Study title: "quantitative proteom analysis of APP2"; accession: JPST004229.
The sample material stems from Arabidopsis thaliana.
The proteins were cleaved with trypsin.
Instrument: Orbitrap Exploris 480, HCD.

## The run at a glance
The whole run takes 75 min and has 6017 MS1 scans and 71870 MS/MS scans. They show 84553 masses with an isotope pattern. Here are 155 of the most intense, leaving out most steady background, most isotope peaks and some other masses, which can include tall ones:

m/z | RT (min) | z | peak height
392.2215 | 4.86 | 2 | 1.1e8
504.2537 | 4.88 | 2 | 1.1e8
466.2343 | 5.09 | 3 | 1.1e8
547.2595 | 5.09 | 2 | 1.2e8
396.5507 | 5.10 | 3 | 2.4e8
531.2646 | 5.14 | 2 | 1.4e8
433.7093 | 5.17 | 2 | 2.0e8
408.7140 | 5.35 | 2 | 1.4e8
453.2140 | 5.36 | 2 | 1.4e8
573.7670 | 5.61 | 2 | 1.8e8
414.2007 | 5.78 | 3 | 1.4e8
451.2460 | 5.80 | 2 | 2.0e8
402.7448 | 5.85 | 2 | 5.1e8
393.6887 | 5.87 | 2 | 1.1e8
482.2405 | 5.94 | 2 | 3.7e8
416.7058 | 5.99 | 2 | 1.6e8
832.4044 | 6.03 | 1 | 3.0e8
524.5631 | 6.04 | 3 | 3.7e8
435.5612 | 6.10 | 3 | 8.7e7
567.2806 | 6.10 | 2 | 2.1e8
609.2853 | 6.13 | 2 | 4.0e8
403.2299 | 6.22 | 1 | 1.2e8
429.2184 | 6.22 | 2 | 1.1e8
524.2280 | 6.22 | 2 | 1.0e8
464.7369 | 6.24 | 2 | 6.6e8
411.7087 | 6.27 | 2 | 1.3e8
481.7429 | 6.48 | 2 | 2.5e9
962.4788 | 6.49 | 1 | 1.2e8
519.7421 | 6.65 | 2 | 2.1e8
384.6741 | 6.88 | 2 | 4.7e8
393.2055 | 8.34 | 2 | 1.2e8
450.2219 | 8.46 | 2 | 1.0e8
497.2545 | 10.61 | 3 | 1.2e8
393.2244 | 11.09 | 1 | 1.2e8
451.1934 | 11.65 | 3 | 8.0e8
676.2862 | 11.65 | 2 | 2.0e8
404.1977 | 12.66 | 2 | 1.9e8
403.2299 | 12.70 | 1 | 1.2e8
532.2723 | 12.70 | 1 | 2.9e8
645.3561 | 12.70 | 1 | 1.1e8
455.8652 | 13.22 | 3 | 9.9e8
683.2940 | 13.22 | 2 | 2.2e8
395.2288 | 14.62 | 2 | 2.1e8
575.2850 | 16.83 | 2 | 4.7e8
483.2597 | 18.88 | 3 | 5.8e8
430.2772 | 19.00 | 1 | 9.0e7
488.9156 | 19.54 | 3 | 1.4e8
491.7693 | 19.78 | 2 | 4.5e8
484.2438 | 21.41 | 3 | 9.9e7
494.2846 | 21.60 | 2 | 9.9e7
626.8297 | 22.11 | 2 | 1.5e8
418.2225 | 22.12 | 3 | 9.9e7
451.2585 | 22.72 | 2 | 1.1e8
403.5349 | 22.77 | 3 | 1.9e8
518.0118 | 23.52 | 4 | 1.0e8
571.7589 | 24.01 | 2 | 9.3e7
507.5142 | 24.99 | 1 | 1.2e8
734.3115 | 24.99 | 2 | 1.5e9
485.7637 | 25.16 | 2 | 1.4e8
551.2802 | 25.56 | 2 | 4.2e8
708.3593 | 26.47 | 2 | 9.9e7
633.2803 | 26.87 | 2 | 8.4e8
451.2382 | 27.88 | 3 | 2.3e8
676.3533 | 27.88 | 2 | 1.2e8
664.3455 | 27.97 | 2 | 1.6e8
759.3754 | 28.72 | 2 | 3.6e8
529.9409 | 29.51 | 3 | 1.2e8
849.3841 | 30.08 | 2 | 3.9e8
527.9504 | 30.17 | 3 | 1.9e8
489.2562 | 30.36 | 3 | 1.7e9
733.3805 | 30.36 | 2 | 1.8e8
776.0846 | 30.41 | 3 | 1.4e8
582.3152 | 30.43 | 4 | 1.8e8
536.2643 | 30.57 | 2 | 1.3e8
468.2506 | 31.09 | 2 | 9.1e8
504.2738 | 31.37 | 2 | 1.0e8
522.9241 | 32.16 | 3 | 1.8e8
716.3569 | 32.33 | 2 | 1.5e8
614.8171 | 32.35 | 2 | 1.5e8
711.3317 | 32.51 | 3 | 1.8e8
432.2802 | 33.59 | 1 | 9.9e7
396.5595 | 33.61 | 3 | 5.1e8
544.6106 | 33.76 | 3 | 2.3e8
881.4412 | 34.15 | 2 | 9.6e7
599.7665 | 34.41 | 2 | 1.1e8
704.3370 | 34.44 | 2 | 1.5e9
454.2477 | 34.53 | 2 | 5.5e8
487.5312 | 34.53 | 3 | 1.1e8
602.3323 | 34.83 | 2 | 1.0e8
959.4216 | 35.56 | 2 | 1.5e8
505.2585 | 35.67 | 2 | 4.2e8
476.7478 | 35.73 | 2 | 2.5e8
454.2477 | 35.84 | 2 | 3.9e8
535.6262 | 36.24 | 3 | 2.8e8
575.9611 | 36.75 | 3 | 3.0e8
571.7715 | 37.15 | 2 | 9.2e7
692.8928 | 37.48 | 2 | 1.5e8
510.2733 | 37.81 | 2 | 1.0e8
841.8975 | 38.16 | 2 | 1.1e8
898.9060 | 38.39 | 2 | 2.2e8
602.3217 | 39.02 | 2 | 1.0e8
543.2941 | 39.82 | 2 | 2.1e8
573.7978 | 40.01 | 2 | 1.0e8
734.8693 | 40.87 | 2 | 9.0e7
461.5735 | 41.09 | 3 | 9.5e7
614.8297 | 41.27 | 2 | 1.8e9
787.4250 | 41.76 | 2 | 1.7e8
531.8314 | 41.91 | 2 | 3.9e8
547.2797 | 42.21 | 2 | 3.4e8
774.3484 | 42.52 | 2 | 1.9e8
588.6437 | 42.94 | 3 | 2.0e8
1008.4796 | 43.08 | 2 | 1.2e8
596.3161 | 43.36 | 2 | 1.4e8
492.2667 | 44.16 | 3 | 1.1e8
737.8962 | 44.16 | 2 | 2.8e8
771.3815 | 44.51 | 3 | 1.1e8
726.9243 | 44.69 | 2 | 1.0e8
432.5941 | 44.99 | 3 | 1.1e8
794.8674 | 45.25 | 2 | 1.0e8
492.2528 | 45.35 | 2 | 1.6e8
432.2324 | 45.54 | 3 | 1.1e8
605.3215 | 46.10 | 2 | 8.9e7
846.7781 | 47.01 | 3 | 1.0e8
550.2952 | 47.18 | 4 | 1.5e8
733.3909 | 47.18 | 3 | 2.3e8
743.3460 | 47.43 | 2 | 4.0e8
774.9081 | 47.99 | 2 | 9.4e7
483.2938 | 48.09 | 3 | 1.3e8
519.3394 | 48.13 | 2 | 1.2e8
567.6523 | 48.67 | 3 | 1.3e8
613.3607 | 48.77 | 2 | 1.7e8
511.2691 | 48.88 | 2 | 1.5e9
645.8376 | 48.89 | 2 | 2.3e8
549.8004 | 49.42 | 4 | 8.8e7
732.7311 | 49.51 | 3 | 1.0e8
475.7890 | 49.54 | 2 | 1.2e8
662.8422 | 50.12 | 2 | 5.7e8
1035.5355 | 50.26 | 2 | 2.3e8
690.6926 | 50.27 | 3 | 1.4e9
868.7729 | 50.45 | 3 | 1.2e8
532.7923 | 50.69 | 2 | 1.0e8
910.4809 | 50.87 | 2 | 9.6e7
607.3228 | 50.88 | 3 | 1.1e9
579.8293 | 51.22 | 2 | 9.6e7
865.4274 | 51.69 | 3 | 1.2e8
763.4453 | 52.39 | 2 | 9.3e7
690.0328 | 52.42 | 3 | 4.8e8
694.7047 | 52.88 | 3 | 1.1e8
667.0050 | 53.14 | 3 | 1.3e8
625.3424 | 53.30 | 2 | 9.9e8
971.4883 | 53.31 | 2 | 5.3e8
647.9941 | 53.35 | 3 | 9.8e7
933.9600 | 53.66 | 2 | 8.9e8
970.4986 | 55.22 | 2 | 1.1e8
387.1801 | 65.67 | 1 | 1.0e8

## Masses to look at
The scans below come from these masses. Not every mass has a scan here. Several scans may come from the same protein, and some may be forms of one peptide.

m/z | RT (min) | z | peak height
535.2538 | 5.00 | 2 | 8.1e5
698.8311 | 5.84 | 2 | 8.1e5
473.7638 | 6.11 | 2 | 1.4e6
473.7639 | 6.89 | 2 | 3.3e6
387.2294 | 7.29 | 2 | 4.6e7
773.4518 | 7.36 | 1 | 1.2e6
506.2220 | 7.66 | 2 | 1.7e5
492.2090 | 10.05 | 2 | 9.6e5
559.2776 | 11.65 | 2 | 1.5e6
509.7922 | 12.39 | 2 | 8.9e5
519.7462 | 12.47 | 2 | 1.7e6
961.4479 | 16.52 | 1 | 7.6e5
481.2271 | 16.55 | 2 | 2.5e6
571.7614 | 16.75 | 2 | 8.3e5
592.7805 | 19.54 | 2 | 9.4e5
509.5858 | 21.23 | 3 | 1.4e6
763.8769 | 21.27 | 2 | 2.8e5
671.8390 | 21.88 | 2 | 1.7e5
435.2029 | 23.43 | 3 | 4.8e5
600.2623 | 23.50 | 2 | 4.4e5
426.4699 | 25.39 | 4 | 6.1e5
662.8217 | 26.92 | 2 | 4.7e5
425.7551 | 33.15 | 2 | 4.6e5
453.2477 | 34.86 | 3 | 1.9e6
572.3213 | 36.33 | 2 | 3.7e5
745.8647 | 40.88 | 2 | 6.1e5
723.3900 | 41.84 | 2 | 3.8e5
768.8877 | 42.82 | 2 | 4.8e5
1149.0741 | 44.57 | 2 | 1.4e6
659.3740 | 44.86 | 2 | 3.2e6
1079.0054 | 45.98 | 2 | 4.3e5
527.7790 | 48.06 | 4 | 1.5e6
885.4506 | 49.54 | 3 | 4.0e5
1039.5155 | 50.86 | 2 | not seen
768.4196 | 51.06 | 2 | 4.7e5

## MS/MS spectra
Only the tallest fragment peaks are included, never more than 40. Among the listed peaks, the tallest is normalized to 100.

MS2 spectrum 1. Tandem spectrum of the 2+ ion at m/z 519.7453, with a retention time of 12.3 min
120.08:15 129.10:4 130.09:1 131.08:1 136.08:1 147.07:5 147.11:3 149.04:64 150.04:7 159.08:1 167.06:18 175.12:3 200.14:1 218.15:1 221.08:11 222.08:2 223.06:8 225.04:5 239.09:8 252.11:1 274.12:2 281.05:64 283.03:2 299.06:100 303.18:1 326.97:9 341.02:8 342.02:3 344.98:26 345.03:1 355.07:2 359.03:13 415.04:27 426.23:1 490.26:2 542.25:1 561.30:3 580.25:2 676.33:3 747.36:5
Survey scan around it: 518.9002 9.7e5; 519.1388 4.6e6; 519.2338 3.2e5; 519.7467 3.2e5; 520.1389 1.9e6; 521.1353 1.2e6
What it could be: {"GSFADAGQSAK": "90%"}
Identified fragments: {"120.08": "Imm-F", "129.10": "y1-18", "130.09": "y1-17", "147.11": "y1", "200.14": "y2-18", "218.15": "y2", "274.12": "b3-18", "490.26": "y5", "561.30": "y6", "676.33": "y7", "747.36": "y8"}

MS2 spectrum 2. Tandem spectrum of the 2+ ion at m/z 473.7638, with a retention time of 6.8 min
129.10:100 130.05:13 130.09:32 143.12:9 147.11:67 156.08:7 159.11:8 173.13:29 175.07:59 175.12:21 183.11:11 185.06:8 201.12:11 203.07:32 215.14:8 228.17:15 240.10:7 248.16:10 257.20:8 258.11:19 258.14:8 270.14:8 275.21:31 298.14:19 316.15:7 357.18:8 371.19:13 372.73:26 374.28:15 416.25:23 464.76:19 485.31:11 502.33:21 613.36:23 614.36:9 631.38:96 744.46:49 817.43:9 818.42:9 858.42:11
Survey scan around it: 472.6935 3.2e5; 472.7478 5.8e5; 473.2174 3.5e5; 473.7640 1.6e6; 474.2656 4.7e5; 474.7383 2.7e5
What it could be: {"DSIEQVKK": "99%"}
Identified fragments: {"129.10": "y1-18", "130.09": "y1-17", "147.11": "y1", "173.13": "int(SI-28)", "175.07": "a2", "183.11": "int(SI-18)", "185.06": "b2-18", "201.12": "int(SI)", "203.07": "b2", "228.17": "int(VK)", "240.10": "int(EQ-18)", "257.20": "y2-18", "258.11": "int(EQ)", "275.21": "y2", "298.14": "b3-18", "316.15": "b3", "357.18": "int(EQV)", "371.19": "int(IEQ)", "372.73": "y6^2", "374.28": "y3", "416.25": "y7^2", "464.76": "precursor-18^2", "485.31": "y4-17", "502.33": "y4", "613.36": "y5-18", "631.38": "y5", "744.46": "y6"}

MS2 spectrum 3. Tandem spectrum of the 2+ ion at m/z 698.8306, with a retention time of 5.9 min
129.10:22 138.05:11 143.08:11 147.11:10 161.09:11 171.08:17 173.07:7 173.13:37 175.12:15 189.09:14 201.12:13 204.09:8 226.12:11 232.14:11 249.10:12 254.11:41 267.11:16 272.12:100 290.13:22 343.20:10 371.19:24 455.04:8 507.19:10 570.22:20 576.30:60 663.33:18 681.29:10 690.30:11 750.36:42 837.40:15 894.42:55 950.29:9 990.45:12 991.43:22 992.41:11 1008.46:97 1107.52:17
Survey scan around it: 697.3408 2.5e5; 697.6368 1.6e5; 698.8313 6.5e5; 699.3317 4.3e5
What it could be: {"STTVNGSSSPSSASK": "99%"}
Identified fragments: {"129.10": "y1-18", "147.11": "y1", "161.09": "a2", "171.08": "b2-18", "173.13": "int(TV-28)", "189.09": "b2", "201.12": "int(TV)", "272.12": "b3-18", "290.13": "b3", "371.19": "b4-18", "576.30": "y6", "663.33": "y7", "750.36": "y8", "837.40": "y9", "894.42": "y10", "990.45": "y11-18", "991.43": "y11-17", "1008.46": "y11", "1107.52": "y12"}

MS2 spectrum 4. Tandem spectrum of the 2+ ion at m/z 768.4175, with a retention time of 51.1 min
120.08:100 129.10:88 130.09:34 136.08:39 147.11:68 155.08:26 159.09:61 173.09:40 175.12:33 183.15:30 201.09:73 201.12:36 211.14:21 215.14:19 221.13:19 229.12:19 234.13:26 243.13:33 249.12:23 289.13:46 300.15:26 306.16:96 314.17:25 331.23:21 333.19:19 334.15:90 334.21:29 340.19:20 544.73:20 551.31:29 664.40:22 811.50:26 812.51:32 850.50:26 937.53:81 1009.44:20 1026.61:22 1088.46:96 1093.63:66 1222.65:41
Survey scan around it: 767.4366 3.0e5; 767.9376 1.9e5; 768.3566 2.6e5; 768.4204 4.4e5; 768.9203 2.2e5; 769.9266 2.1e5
What it could be: {"EALEGVSSVIGYAIK": "99%"}
Identified fragments: {"129.10": "y1-18", "130.09": "y1-17", "136.08": "Imm-Y", "147.11": "y1", "173.09": "a2", "201.09": "b2", "300.15": "int(LEG)", "314.17": "b3", "331.23": "y3", "551.31": "y5", "664.40": "y6", "850.50": "y8", "937.53": "y9", "1093.63": "y11", "1222.65": "y12"}

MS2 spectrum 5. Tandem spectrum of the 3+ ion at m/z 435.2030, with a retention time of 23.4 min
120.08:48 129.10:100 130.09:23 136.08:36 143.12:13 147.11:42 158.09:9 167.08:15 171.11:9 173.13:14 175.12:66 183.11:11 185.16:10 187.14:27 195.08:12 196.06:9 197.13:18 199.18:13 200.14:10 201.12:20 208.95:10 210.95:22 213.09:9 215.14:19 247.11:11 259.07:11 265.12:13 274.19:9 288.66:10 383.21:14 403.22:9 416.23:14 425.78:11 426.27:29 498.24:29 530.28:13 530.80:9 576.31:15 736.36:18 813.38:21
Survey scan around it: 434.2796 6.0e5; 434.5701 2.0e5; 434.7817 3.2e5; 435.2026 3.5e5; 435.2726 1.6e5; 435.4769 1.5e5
What it could be: {"EM[Oxidation]TLSDIDAHR": "90%"}
Identified fragments: {"158.09": "y1-17", "175.12": "y1", "213.09": "b2-64", "259.07": "b2-18", "383.21": "y3", "498.24": "y4", "813.38": "y7"}

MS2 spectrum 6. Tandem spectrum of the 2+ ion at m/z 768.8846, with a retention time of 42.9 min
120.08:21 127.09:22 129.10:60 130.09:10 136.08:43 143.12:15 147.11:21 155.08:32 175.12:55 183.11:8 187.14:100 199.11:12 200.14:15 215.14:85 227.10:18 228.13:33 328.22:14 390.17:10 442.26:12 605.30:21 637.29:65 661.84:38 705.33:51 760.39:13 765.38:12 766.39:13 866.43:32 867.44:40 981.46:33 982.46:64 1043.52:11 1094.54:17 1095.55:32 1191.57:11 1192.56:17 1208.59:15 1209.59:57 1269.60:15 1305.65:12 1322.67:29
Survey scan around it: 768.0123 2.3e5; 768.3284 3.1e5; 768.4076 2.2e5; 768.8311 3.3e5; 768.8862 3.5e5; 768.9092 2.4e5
What it could be: {"GPIPEYIGSM[Oxidation]SELK": "90%"}
Identified fragments: {"127.09": "a2", "129.10": "y1-18", "130.09": "y1-17", "136.08": "Imm-Y", "147.11": "y1", "155.08": "b2", "605.30": "y5-18", "1043.52": "y9", "1269.60": "y11"}

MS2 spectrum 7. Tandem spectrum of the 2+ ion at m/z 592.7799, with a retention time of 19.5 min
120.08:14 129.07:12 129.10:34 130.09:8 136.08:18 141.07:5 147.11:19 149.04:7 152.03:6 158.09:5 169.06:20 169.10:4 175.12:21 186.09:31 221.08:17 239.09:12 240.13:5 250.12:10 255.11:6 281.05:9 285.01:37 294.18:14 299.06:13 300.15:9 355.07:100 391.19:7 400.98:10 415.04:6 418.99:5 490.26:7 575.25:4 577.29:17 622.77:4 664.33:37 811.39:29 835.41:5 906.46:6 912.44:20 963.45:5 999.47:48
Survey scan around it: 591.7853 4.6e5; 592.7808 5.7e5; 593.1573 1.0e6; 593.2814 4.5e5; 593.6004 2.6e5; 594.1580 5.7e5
What it could be: {"GQSTFSSVSER": "99%"}
Identified fragments: {"120.08": "Imm-F", "158.09": "a2", "169.06": "b2-17", "175.12": "y1", "186.09": "b2", "255.11": "b3-18", "391.19": "y3", "490.26": "y4", "577.29": "y5", "664.33": "y6", "811.39": "y7", "912.44": "y8", "999.47": "y9"}

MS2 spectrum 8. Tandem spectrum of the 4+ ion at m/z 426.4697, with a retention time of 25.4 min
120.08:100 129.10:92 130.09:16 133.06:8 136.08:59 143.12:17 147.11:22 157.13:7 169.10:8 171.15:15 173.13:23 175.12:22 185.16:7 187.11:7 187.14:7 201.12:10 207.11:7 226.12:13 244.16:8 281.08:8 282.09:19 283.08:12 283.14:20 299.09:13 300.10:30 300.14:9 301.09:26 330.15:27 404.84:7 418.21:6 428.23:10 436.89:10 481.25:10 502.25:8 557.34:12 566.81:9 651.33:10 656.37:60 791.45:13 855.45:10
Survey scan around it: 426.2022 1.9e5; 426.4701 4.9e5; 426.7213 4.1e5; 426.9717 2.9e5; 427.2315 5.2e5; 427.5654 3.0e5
What it could be: {"VVDQDKYPHM[Oxidation]LSVR": "60%"}
Identified fragments: {"136.08": "Imm-Y", "171.15": "a2", "175.12": "y1", "428.23": "y7^2", "502.25": "y12^3", "557.34": "y5-64", "791.45": "y7-64", "855.45": "y7"}

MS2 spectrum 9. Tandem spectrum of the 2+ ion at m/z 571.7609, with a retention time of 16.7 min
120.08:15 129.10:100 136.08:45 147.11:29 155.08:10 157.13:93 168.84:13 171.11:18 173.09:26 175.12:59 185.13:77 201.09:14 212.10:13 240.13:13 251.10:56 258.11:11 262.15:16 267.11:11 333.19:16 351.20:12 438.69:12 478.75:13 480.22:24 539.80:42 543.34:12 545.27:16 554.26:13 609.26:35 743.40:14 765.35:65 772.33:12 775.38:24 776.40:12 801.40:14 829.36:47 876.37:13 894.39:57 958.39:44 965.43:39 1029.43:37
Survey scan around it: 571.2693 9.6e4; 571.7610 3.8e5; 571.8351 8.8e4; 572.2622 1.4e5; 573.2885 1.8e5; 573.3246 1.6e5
What it could be: {"IAEGYEM[Oxidation]ASR": "99%"}
Identified fragments: {"136.08": "Imm-Y", "157.13": "a2", "173.09": "int(AE-28)", "175.12": "y1", "185.13": "b2", "201.09": "int(AE)", "258.11": "int(AEG)", "262.15": "y2", "333.19": "y3", "480.22": "y4", "545.27": "y5-64", "609.26": "y5", "765.35": "y7-64", "772.33": "y6", "829.36": "y7", "894.39": "y8-64", "958.39": "y8", "965.43": "y9-64", "1029.43": "y9"}

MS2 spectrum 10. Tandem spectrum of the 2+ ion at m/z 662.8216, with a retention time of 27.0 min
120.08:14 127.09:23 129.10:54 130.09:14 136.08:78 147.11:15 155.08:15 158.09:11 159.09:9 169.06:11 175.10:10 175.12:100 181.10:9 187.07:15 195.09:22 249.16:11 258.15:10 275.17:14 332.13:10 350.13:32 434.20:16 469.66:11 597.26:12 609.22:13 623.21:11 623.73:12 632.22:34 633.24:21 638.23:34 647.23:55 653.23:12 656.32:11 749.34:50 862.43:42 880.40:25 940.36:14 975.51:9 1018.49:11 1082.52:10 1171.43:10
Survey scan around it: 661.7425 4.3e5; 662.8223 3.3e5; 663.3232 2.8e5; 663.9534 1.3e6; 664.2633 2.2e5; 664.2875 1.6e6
What it could be: {"EGYLLSGSQDQK": "99%"}
Identified fragments: {"129.10": "y1-18", "130.09": "y1-17", "136.08": "Imm-Y", "147.11": "y1", "169.06": "b2-18", "187.07": "b2", "258.15": "y2-17", "275.17": "y2", "332.13": "b3-18", "350.13": "b3", "749.34": "y7", "862.43": "y8", "975.51": "y9"}

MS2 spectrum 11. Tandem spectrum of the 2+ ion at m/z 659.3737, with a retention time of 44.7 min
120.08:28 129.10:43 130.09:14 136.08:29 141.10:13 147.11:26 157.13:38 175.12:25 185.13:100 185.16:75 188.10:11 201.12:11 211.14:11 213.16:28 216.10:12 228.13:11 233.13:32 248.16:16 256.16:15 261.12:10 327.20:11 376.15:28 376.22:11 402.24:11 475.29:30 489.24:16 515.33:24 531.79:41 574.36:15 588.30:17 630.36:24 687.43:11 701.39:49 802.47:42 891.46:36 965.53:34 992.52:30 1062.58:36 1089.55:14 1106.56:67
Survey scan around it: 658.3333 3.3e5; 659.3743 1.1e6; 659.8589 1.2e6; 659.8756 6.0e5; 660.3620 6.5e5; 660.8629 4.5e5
What it could be: {"IAAPYDLVVQTK": "99%"}
Identified fragments: {"129.10": "y1-18", "130.09": "y1-17", "136.08": "Imm-Y", "147.11": "y1", "157.13": "a2", "185.13": "b2", "185.16": "int(LV-28)", "213.16": "int(LV)", "228.13": "int(VQ)", "233.13": "int(PY-28)", "248.16": "y2", "256.16": "b3", "261.12": "int(PY)", "327.20": "int(VVQ)", "376.15": "int(PYD)", "376.22": "y3", "475.29": "y4", "489.24": "int(PYDL)", "531.79": "y9^2", "574.36": "y5", "588.30": "int(PYDLV)", "802.47": "y7", "965.53": "y8", "1062.58": "y9"}

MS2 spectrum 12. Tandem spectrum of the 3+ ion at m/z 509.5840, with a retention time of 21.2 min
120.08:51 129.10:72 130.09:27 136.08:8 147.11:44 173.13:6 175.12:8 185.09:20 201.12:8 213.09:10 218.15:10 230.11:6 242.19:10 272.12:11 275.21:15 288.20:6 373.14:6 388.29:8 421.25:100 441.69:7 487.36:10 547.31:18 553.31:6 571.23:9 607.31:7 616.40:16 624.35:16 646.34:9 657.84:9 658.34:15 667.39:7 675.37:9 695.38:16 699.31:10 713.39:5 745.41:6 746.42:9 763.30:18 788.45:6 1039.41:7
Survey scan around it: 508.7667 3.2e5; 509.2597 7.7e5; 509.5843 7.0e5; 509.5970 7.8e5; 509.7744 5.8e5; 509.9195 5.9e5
What it could be: {"DPTQEDPREVAAAK": "90%"}
Identified fragments: {"129.10": "y1-18", "130.09": "y1-17", "147.11": "y1", "185.09": "a2", "201.12": "y2-17", "213.09": "b2", "218.15": "y2", "421.25": "y8^2", "553.31": "int(PREVA)", "571.23": "b5", "607.31": "y11^2", "624.35": "int(PREVAA)", "657.84": "y12^2"}
Probable co-eluting peptide: SM[Oxidation]REEGGFEVIKK/3 at m/z 509.26, with y2 275.21, y3 388.29, y4 487.36, y5 616.40, b7 763.30, b9 1039.41

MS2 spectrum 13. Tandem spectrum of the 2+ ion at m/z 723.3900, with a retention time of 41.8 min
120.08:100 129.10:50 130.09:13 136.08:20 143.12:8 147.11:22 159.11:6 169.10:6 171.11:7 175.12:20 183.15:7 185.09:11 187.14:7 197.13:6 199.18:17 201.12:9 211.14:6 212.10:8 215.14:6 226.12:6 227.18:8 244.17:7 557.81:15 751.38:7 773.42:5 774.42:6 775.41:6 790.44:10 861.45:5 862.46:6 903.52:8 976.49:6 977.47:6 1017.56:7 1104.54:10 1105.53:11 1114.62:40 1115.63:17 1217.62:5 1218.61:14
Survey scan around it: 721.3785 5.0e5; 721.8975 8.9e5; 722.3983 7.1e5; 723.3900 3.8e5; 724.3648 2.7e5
What it could be: {"[Acetyl]-AAFPNLNSGSGLKK": "90%"}
Identified fragments: {"120.08": "Imm-F", "129.10": "y1-18", "130.09": "y1-17", "143.12": "int(GL-28)", "147.11": "y1", "171.11": "int(GL)", "185.09": "b2", "212.10": "int(PN)", "557.81": "y11^2", "773.42": "y8-17", "790.44": "y8", "903.52": "y9", "1017.56": "y10", "1114.62": "y11"}

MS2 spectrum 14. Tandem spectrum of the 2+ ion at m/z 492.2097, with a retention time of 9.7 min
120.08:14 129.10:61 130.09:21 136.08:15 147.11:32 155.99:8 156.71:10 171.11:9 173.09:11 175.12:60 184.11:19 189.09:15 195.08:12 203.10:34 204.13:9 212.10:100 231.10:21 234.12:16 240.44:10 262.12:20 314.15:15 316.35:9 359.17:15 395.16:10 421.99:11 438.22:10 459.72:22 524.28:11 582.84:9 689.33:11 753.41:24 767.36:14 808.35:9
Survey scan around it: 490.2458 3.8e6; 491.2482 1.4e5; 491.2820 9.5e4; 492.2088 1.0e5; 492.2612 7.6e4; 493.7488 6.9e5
What it could be: unknown

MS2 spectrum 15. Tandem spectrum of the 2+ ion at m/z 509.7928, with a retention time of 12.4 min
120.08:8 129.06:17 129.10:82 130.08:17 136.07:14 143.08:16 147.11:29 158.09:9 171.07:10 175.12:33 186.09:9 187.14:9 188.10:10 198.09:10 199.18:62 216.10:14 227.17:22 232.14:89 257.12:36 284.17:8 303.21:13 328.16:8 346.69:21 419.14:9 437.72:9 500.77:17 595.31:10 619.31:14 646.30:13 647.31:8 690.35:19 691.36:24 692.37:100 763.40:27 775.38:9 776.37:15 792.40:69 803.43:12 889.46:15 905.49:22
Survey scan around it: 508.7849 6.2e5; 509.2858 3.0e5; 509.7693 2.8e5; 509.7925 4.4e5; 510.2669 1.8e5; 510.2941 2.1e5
What it could be: {"ILTSDDKVK": "99%"}
Identified fragments: {"129.10": "y1-18", "130.08": "y1-17", "147.11": "y1", "199.18": "a2", "227.17": "b2", "691.36": "y6", "775.38": "y7-17", "792.40": "y7", "905.49": "y8"}

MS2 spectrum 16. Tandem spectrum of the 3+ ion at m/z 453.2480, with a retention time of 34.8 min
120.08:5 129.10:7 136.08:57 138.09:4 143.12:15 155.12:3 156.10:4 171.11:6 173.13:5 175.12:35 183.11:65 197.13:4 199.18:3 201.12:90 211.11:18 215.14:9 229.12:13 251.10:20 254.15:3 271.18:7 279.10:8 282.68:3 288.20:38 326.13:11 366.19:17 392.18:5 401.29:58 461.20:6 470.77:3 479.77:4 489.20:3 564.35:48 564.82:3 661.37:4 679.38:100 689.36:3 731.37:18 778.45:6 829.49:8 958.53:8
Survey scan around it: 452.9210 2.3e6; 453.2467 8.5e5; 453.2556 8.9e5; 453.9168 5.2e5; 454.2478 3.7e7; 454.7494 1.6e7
What it could be: {"ELLASLPDESKR": "50%"}
Identified fragments: {"175.12": "y1", "215.14": "a2", "366.19": "y6^2", "731.37": "y6"}

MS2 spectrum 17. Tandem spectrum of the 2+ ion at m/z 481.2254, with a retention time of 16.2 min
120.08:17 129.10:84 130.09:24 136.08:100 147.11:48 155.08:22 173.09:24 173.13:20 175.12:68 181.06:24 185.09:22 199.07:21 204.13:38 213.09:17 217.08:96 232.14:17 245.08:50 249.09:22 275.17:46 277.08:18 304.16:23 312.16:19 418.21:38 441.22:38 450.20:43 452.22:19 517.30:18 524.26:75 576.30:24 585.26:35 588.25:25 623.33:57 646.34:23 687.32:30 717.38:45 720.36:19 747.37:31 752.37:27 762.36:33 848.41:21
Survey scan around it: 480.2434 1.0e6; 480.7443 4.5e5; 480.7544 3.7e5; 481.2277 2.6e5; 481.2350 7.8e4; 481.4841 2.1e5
What it could be: {"DEAEEIAGK": "90%"}
Identified fragments: {"129.10": "y1-18", "130.09": "y1-17", "147.11": "y1", "204.13": "y2", "217.08": "a2", "245.08": "b2", "275.17": "y3", "517.30": "y5", "646.34": "y6", "717.38": "y7"}

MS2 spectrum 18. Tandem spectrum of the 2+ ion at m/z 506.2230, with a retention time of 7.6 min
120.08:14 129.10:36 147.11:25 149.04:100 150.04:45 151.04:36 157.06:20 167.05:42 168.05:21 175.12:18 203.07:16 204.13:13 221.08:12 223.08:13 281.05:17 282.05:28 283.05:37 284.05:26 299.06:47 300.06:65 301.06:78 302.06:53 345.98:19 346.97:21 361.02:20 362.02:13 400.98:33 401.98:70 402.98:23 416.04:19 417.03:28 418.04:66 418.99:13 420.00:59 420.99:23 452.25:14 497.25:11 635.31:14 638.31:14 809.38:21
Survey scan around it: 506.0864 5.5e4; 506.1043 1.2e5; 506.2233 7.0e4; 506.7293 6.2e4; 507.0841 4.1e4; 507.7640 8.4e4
What it could be: {"SDGNGEFTGK": "90%"}
Identified fragments: {"120.08": "Imm-F", "129.10": "y1-18", "147.11": "y1", "203.07": "b2", "204.13": "y2", "452.25": "y4", "638.31": "y6", "809.38": "y8"}

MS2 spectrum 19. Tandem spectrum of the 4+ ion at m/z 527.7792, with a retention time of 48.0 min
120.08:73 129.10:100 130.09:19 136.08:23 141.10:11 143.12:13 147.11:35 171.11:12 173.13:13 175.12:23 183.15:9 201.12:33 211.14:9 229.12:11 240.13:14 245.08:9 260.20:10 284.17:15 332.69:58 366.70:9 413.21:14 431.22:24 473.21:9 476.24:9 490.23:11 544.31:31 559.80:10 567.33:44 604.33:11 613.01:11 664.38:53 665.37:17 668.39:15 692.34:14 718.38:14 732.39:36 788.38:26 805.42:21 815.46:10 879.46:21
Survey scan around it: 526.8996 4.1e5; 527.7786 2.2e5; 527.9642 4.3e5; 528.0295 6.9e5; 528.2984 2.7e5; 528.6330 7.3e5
What it could be: {"KGGTSIEDLAEKFPDM[Oxidation]IIK": "99%"}
Identified fragments: {"120.08": "Imm-F", "129.10": "y1-18", "130.09": "y1-17", "147.11": "y1", "260.20": "y2", "366.70": "y6^2", "413.21": "b5-18", "431.22": "b5", "473.21": "int(PDM[Oxidation]I)", "544.31": "b6", "559.80": "y9-18^2", "604.33": "y10^2", "668.39": "y6-64", "718.38": "y12^2", "732.39": "y6", "788.38": "b8", "815.46": "y7-64", "879.46": "y7"}

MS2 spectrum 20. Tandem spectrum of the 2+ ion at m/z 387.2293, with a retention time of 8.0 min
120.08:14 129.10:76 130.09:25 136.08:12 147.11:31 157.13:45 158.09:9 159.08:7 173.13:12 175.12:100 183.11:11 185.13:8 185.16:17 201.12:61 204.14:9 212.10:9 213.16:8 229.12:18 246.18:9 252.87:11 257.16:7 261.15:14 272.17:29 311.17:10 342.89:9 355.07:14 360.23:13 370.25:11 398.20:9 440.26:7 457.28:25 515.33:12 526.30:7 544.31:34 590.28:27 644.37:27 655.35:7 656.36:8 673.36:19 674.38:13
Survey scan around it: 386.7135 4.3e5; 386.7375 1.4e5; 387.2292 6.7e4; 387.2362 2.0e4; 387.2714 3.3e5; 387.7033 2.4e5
What it could be: {"VEGKVGGK": "99%"}
Identified fragments: {"129.10": "y1-18", "130.09": "y1-17", "147.11": "y1", "201.12": "a2", "204.14": "y2", "229.12": "b2", "261.15": "y3", "360.23": "y4", "674.38": "y7"}

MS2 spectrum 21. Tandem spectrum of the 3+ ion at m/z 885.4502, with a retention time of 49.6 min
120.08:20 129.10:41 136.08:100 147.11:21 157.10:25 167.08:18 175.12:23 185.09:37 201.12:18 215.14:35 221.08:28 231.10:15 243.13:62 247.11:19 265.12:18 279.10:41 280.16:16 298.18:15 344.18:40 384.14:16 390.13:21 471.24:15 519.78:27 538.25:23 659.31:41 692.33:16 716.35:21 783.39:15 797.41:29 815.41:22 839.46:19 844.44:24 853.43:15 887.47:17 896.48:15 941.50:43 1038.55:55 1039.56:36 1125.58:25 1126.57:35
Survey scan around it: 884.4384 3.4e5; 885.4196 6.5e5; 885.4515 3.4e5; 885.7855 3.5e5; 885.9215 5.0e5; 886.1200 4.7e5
What it could be: {"PSLYDAYQHIELVSPPPAEAEVTK": "90%"}
Identified fragments: {"129.10": "y1-18", "136.08": "Imm-Y", "147.11": "y1", "157.10": "a2", "167.08": "b2-18", "185.09": "b2", "201.12": "int(SL)", "215.14": "int(IE-28)", "243.13": "int(IE)", "279.10": "int(YD)", "280.16": "b3-18", "298.18": "b3", "471.24": "y9^2", "519.78": "y10^2", "538.25": "b9^2", "659.31": "b11^2", "844.44": "y8", "941.50": "y9", "1038.55": "y10", "1125.58": "y11", "1126.57": "y11+i"}

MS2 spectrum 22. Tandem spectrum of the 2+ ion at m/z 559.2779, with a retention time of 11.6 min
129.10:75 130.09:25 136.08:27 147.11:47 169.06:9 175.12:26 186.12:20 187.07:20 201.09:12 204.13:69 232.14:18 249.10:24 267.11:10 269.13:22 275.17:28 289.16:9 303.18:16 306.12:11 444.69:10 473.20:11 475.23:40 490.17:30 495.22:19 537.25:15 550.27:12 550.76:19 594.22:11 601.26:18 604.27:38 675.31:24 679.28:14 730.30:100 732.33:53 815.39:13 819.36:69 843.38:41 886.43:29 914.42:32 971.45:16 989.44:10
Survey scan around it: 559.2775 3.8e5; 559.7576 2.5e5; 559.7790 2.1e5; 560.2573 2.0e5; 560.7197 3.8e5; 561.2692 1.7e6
Compared with scan 17, the neutral mass is about 156.11 Da heavier. The peaks in common include scan 17's y1, y2 and y3.
What it could be: {"RDEAEEIAGK": "99%"}
Identified fragments: {"129.10": "y1-18", "130.09": "y1-17", "147.11": "y1", "186.12": "y2-18", "204.13": "y2", "275.17": "y3", "550.27": "precursor-18^2", "550.76": "precursor-17^2", "601.26": "b5", "730.30": "b6", "815.39": "a7", "843.38": "b7", "914.42": "b8", "971.45": "b9"}
Probable co-eluting peptide: EGLSGAEGENR/2 at m/z 559.76, with y1 175.12, b2 187.07, y2 289.16, y4 475.23, y5 604.27, y6 675.31, y7 732.33, y8 819.36

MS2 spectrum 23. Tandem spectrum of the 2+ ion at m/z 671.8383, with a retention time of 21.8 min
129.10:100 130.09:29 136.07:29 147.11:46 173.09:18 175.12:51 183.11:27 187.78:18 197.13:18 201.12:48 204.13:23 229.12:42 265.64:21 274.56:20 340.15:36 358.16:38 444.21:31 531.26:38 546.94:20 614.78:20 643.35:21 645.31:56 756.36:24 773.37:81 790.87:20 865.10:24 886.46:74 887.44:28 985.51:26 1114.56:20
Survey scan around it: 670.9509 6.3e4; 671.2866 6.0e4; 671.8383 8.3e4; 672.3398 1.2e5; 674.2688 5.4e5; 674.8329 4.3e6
What it could be: {"EVEVLQNGGNQR": "99%"}
Identified fragments: {"175.12": "y1", "201.12": "a2", "229.12": "b2", "340.15": "b3-18", "358.16": "b3", "531.26": "y5", "645.31": "y6", "773.37": "y7", "886.46": "y8", "985.51": "y9", "1114.56": "y10"}

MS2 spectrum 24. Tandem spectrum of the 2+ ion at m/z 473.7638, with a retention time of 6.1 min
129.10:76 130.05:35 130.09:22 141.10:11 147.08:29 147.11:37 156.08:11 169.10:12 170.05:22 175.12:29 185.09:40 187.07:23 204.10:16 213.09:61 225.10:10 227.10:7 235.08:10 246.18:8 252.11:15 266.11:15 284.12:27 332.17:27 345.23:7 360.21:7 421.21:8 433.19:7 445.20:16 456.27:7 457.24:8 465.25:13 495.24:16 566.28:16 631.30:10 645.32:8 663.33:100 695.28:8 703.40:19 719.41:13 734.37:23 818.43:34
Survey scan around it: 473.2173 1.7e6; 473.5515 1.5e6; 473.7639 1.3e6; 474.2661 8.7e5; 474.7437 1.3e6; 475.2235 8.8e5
What it could be: {"KDSIEQVK": "98%"}
Identified fragments: {"129.10": "y1-18", "130.09": "y1-17", "147.11": "y1", "227.10": "b2-17", "246.18": "y2", "465.25": "precursor-17^2", "703.40": "y6", "818.43": "y7"}

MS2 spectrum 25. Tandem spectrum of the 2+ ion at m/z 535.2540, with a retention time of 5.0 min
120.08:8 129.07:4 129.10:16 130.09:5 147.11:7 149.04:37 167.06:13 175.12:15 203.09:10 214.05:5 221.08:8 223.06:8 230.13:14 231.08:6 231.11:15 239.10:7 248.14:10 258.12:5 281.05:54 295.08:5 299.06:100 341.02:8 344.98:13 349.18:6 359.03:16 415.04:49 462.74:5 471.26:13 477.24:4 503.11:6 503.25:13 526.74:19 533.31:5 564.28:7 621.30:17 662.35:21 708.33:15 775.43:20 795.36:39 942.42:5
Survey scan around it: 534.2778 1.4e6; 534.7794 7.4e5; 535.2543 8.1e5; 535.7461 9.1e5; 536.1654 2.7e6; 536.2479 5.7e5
What it could be: {"M[Oxidation]M[Oxidation]IEETKR": "90%"}
Identified fragments: {"175.12": "y1", "231.08": "b2-64", "295.08": "b2", "503.25": "precursor-64^2", "526.74": "precursor-17^2", "533.31": "y4", "662.35": "y5", "775.43": "y6"}

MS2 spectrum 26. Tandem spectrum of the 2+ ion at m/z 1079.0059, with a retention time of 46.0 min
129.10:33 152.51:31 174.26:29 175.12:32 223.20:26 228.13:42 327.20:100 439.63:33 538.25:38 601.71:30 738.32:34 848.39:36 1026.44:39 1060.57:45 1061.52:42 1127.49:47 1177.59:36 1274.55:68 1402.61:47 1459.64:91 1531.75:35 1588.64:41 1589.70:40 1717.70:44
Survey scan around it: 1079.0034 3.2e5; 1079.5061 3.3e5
What it could be: {"VLNLEEGGAFTNSSAEDM[Dioxidation]LK": "40%"}
Identified fragments: {"129.10": "y1-18", "228.13": "int(LN)", "327.20": "b3", "538.25": "y4", "738.32": "y6", "1026.44": "y9", "1127.49": "y10", "1274.55": "y11", "1402.61": "y13", "1459.64": "y14", "1717.70": "y16"}

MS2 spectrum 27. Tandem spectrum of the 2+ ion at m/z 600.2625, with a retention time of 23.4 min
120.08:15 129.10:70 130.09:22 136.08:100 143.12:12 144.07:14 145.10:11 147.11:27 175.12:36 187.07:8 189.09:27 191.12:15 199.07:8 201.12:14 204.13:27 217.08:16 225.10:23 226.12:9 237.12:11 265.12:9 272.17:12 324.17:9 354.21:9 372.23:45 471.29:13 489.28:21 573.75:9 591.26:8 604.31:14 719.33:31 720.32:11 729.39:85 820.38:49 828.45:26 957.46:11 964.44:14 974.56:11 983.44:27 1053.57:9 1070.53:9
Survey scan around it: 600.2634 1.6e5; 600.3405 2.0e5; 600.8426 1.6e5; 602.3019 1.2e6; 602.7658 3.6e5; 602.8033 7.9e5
What it could be: {"DTYTDDLNSR": "99%"}
Identified fragments: {"136.08": "Imm-Y", "175.12": "y1", "189.09": "a2", "199.07": "b2-18", "217.08": "b2", "489.28": "y4", "591.26": "precursor-18^2", "604.31": "y5", "719.33": "y6", "820.38": "y7", "983.44": "y8"}

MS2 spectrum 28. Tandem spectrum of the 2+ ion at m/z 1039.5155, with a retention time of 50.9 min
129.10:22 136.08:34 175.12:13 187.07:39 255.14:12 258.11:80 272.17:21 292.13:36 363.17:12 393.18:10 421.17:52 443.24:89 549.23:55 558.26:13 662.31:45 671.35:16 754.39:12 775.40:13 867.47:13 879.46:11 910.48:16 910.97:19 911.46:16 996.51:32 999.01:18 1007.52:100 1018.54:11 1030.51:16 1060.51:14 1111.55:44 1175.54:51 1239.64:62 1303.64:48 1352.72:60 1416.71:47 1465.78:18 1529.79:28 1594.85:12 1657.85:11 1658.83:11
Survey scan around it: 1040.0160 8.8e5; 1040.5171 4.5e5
What it could be: {"DAAYQIIKDELM[Oxidation]LDGNPR": "99%"}
Identified fragments: {"136.08": "Imm-Y", "175.12": "y1", "187.07": "b2", "255.14": "y2-17", "258.11": "b3", "272.17": "y2", "292.13": "int(YQ)", "363.17": "int(AYQ)", "421.17": "b4", "443.24": "y4", "549.23": "b5", "558.26": "y5", "662.31": "b6", "671.35": "y6", "775.40": "b7", "867.47": "y8-64", "910.97": "y15^2", "996.51": "y9-64", "1007.52": "precursor-64^2", "1018.54": "b9", "1030.51": "precursor-18^2", "1060.51": "y9", "1111.55": "y10-64", "1175.54": "y10", "1239.64": "y11-64", "1303.64": "y11", "1352.72": "y12-64", "1416.71": "y12", "1529.79": "y13", "1657.85": "y14"}

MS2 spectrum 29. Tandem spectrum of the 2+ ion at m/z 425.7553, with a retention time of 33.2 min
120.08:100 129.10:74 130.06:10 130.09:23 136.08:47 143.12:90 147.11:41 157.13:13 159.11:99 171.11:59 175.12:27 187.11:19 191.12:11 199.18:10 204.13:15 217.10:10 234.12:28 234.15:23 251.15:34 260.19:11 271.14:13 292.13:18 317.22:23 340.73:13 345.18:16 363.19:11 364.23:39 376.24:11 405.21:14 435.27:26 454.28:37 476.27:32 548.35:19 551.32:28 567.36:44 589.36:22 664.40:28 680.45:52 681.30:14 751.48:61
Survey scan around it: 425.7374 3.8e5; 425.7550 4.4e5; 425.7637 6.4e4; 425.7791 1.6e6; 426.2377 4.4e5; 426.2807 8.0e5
Relative to scan 4, this peptide measures about 685.32 Da lighter. Recurring here: scan 4's y1, y5 and y6.
What it could be: {"SVIGYAIK": "95%"}
Identified fragments: {"129.10": "y1-18", "130.09": "y1-17", "136.08": "Imm-Y", "147.11": "y1", "159.11": "a2", "187.11": "b2", "260.19": "y2", "292.13": "int(GYA)", "405.21": "int(IGYA)", "551.32": "y5", "664.40": "y6"}
Probable co-eluting peptide: VALLHLGK/2 at m/z 425.78, with b2 171.11, y2 204.13, y3 317.22, y4 454.28, y5 567.36, y6 680.45, y7 751.48

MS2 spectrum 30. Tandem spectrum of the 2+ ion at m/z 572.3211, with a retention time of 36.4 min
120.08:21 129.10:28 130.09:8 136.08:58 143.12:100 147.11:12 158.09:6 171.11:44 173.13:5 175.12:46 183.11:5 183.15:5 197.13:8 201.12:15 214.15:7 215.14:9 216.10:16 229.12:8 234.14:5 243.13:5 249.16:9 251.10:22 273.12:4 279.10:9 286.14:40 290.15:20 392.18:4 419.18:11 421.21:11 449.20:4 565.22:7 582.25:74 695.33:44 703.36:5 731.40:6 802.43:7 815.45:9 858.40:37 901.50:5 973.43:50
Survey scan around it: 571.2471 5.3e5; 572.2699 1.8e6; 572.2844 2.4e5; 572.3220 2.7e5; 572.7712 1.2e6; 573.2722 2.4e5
What it could be: {"EIVATVIENR": "50%", "DIGIINTAGAAK": "10%"}
Identified fragments, assuming the first: {"158.09": "y1-17", "175.12": "y1", "215.14": "a2", "243.13": "b2", "731.40": "y6", "802.43": "y7", "901.50": "y8"}

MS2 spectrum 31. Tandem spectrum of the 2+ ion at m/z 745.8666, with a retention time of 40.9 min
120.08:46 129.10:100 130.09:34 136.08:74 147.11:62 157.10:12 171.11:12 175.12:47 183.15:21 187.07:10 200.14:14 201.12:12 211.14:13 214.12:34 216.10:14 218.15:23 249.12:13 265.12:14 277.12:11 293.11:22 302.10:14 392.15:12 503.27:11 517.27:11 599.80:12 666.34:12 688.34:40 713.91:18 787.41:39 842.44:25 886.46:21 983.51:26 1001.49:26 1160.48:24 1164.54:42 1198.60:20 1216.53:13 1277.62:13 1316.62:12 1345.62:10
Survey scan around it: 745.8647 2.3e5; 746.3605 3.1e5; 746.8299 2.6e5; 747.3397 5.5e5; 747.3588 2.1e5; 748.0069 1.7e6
What it could be: {"GGVIM[Dioxidation]DVVNAEQAR": "90%"}
Identified fragments: {"175.12": "y1", "214.12": "b3", "392.15": "int(IM[Dioxidation]D)", "688.34": "y6", "787.41": "y7", "1001.49": "y9", "1164.54": "y10", "1277.62": "y11", "1316.62": "b13"}

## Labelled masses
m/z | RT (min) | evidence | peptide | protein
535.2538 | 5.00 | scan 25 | M[Oxidation]M[Oxidation]IEETKR | CCT5
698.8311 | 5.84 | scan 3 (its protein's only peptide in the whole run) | STTVNGSSSPSSASK | Protein kinase domain-containing protein (A0A384KHA5) (rests on one peptide)
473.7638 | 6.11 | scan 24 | KDSIEQVK | At2g20420
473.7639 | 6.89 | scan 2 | DSIEQVKK | At2g20420
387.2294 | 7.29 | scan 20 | VEGKVGGK | CCT5
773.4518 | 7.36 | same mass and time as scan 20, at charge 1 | VEGKVGGK | CCT5
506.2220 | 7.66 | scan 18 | SDGNGEFTGK | PRXIIE
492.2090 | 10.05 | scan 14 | unknown | -
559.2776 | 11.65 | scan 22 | RDEAEEIAGK | At2g20420
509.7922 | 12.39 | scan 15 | ILTSDDKVK | At2g20420
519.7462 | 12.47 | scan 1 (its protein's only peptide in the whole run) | GSFADAGQSAK | TIM22-2 (rests on one peptide)
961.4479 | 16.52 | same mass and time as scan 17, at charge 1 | DEAEEIAGK | At2g20420
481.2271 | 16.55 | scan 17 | DEAEEIAGK | At2g20420
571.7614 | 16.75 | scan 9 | IAEGYEM[Oxidation]ASR | CCT5
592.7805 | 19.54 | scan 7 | GQSTFSSVSER | At1g53430
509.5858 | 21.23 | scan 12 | DPTQEDPREVAAAK | At2g20420
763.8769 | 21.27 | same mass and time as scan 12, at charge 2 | DPTQEDPREVAAAK | At2g20420
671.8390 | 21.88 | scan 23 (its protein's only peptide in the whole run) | EVEVLQNGGNQR | AGD14 (rests on one peptide)
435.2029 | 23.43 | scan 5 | EM[Oxidation]TLSDIDAHR | AXR4
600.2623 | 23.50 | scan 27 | DTYTDDLNSR | At1g53430
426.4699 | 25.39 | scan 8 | VVDQDKYPHM[Oxidation]LSVR (uncertain) | LSM2, if the peptide is right
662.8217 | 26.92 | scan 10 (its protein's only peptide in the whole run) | EGYLLSGSQDQK | MSI2 (rests on one peptide)
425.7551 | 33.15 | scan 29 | SVIGYAIK | LYSA1 (or a close relative)
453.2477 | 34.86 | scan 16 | ELLASLPDESKR (uncertain) | RPN10, if the peptide is right
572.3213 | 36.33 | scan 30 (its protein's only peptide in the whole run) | EIVATVIENR (only a guess) | Proteasome assembly chaperone-like protein (Q9LER5), if the peptide is right (rests on one peptide)
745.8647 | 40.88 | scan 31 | GGVIM[Dioxidation]DVVNAEQAR | PDX11 (or a close relative)
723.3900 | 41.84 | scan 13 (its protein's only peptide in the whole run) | [Acetyl]-AAFPNLNSGSGLKK | At2g18110 (rests on one peptide)
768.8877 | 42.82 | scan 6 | GPIPEYIGSM[Oxidation]SELK | At1g53430
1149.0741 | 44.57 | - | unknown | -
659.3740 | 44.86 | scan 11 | IAAPYDLVVQTK | PDX11
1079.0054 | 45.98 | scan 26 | VLNLEEGGAFTNSSAEDM[Dioxidation]LK (only a guess) | PRXIIE, if the peptide is right
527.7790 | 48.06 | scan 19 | KGGTSIEDLAEKFPDM[Oxidation]IIK | At2g20420
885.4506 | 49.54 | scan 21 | PSLYDAYQHIELVSPPPAEAEVTK | LYSA1
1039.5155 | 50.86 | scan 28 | DAAYQIIKDELM[Oxidation]LDGNPR | GAD2
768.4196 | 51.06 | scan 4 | EALEGVSSVIGYAIK | LYSA1

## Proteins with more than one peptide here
- Scans 2, 12, 15, 17, 19, 22 and 24: 7 peptides of Succinate--CoA ligase [ADP-forming] subunit beta, mitochondrial (At2g20420, O82662). These scans cover residues 100-109, 162-180, 209-217, 268-281 and 338-346 of its 421 residues.
- Scans 4, 21 and 29: 3 peptides of Diaminopimelate decarboxylase 1, chloroplastic (LYSA1, Q949X7). These scans cover residues 111-125 and 380-403 of its 484 residues. 1 of the peptides could also come from a close relative.
- Scans 6, 7 and 27: 3 peptides of Probable LRR receptor-like serine/threonine-protein kinase At1g53430 (At1g53430, C0LGG8). These scans cover residues 296-309 and 424-444 of its 1038 residues.
- Scans 9, 20 and 25: 3 peptides of T-complex protein 1 subunit epsilon (CCT5, O04450). These scans cover residues 129-138, 207-214 and 389-396 of its 535 residues.
- Scans 11 and 31: 2 peptides of Pyridoxal 5'-phosphate synthase subunit PDX1.1 (PDX11, O80448). These scans cover residues 36-49 and 206-217 of its 309 residues. 1 of the peptides could also come from a close relative.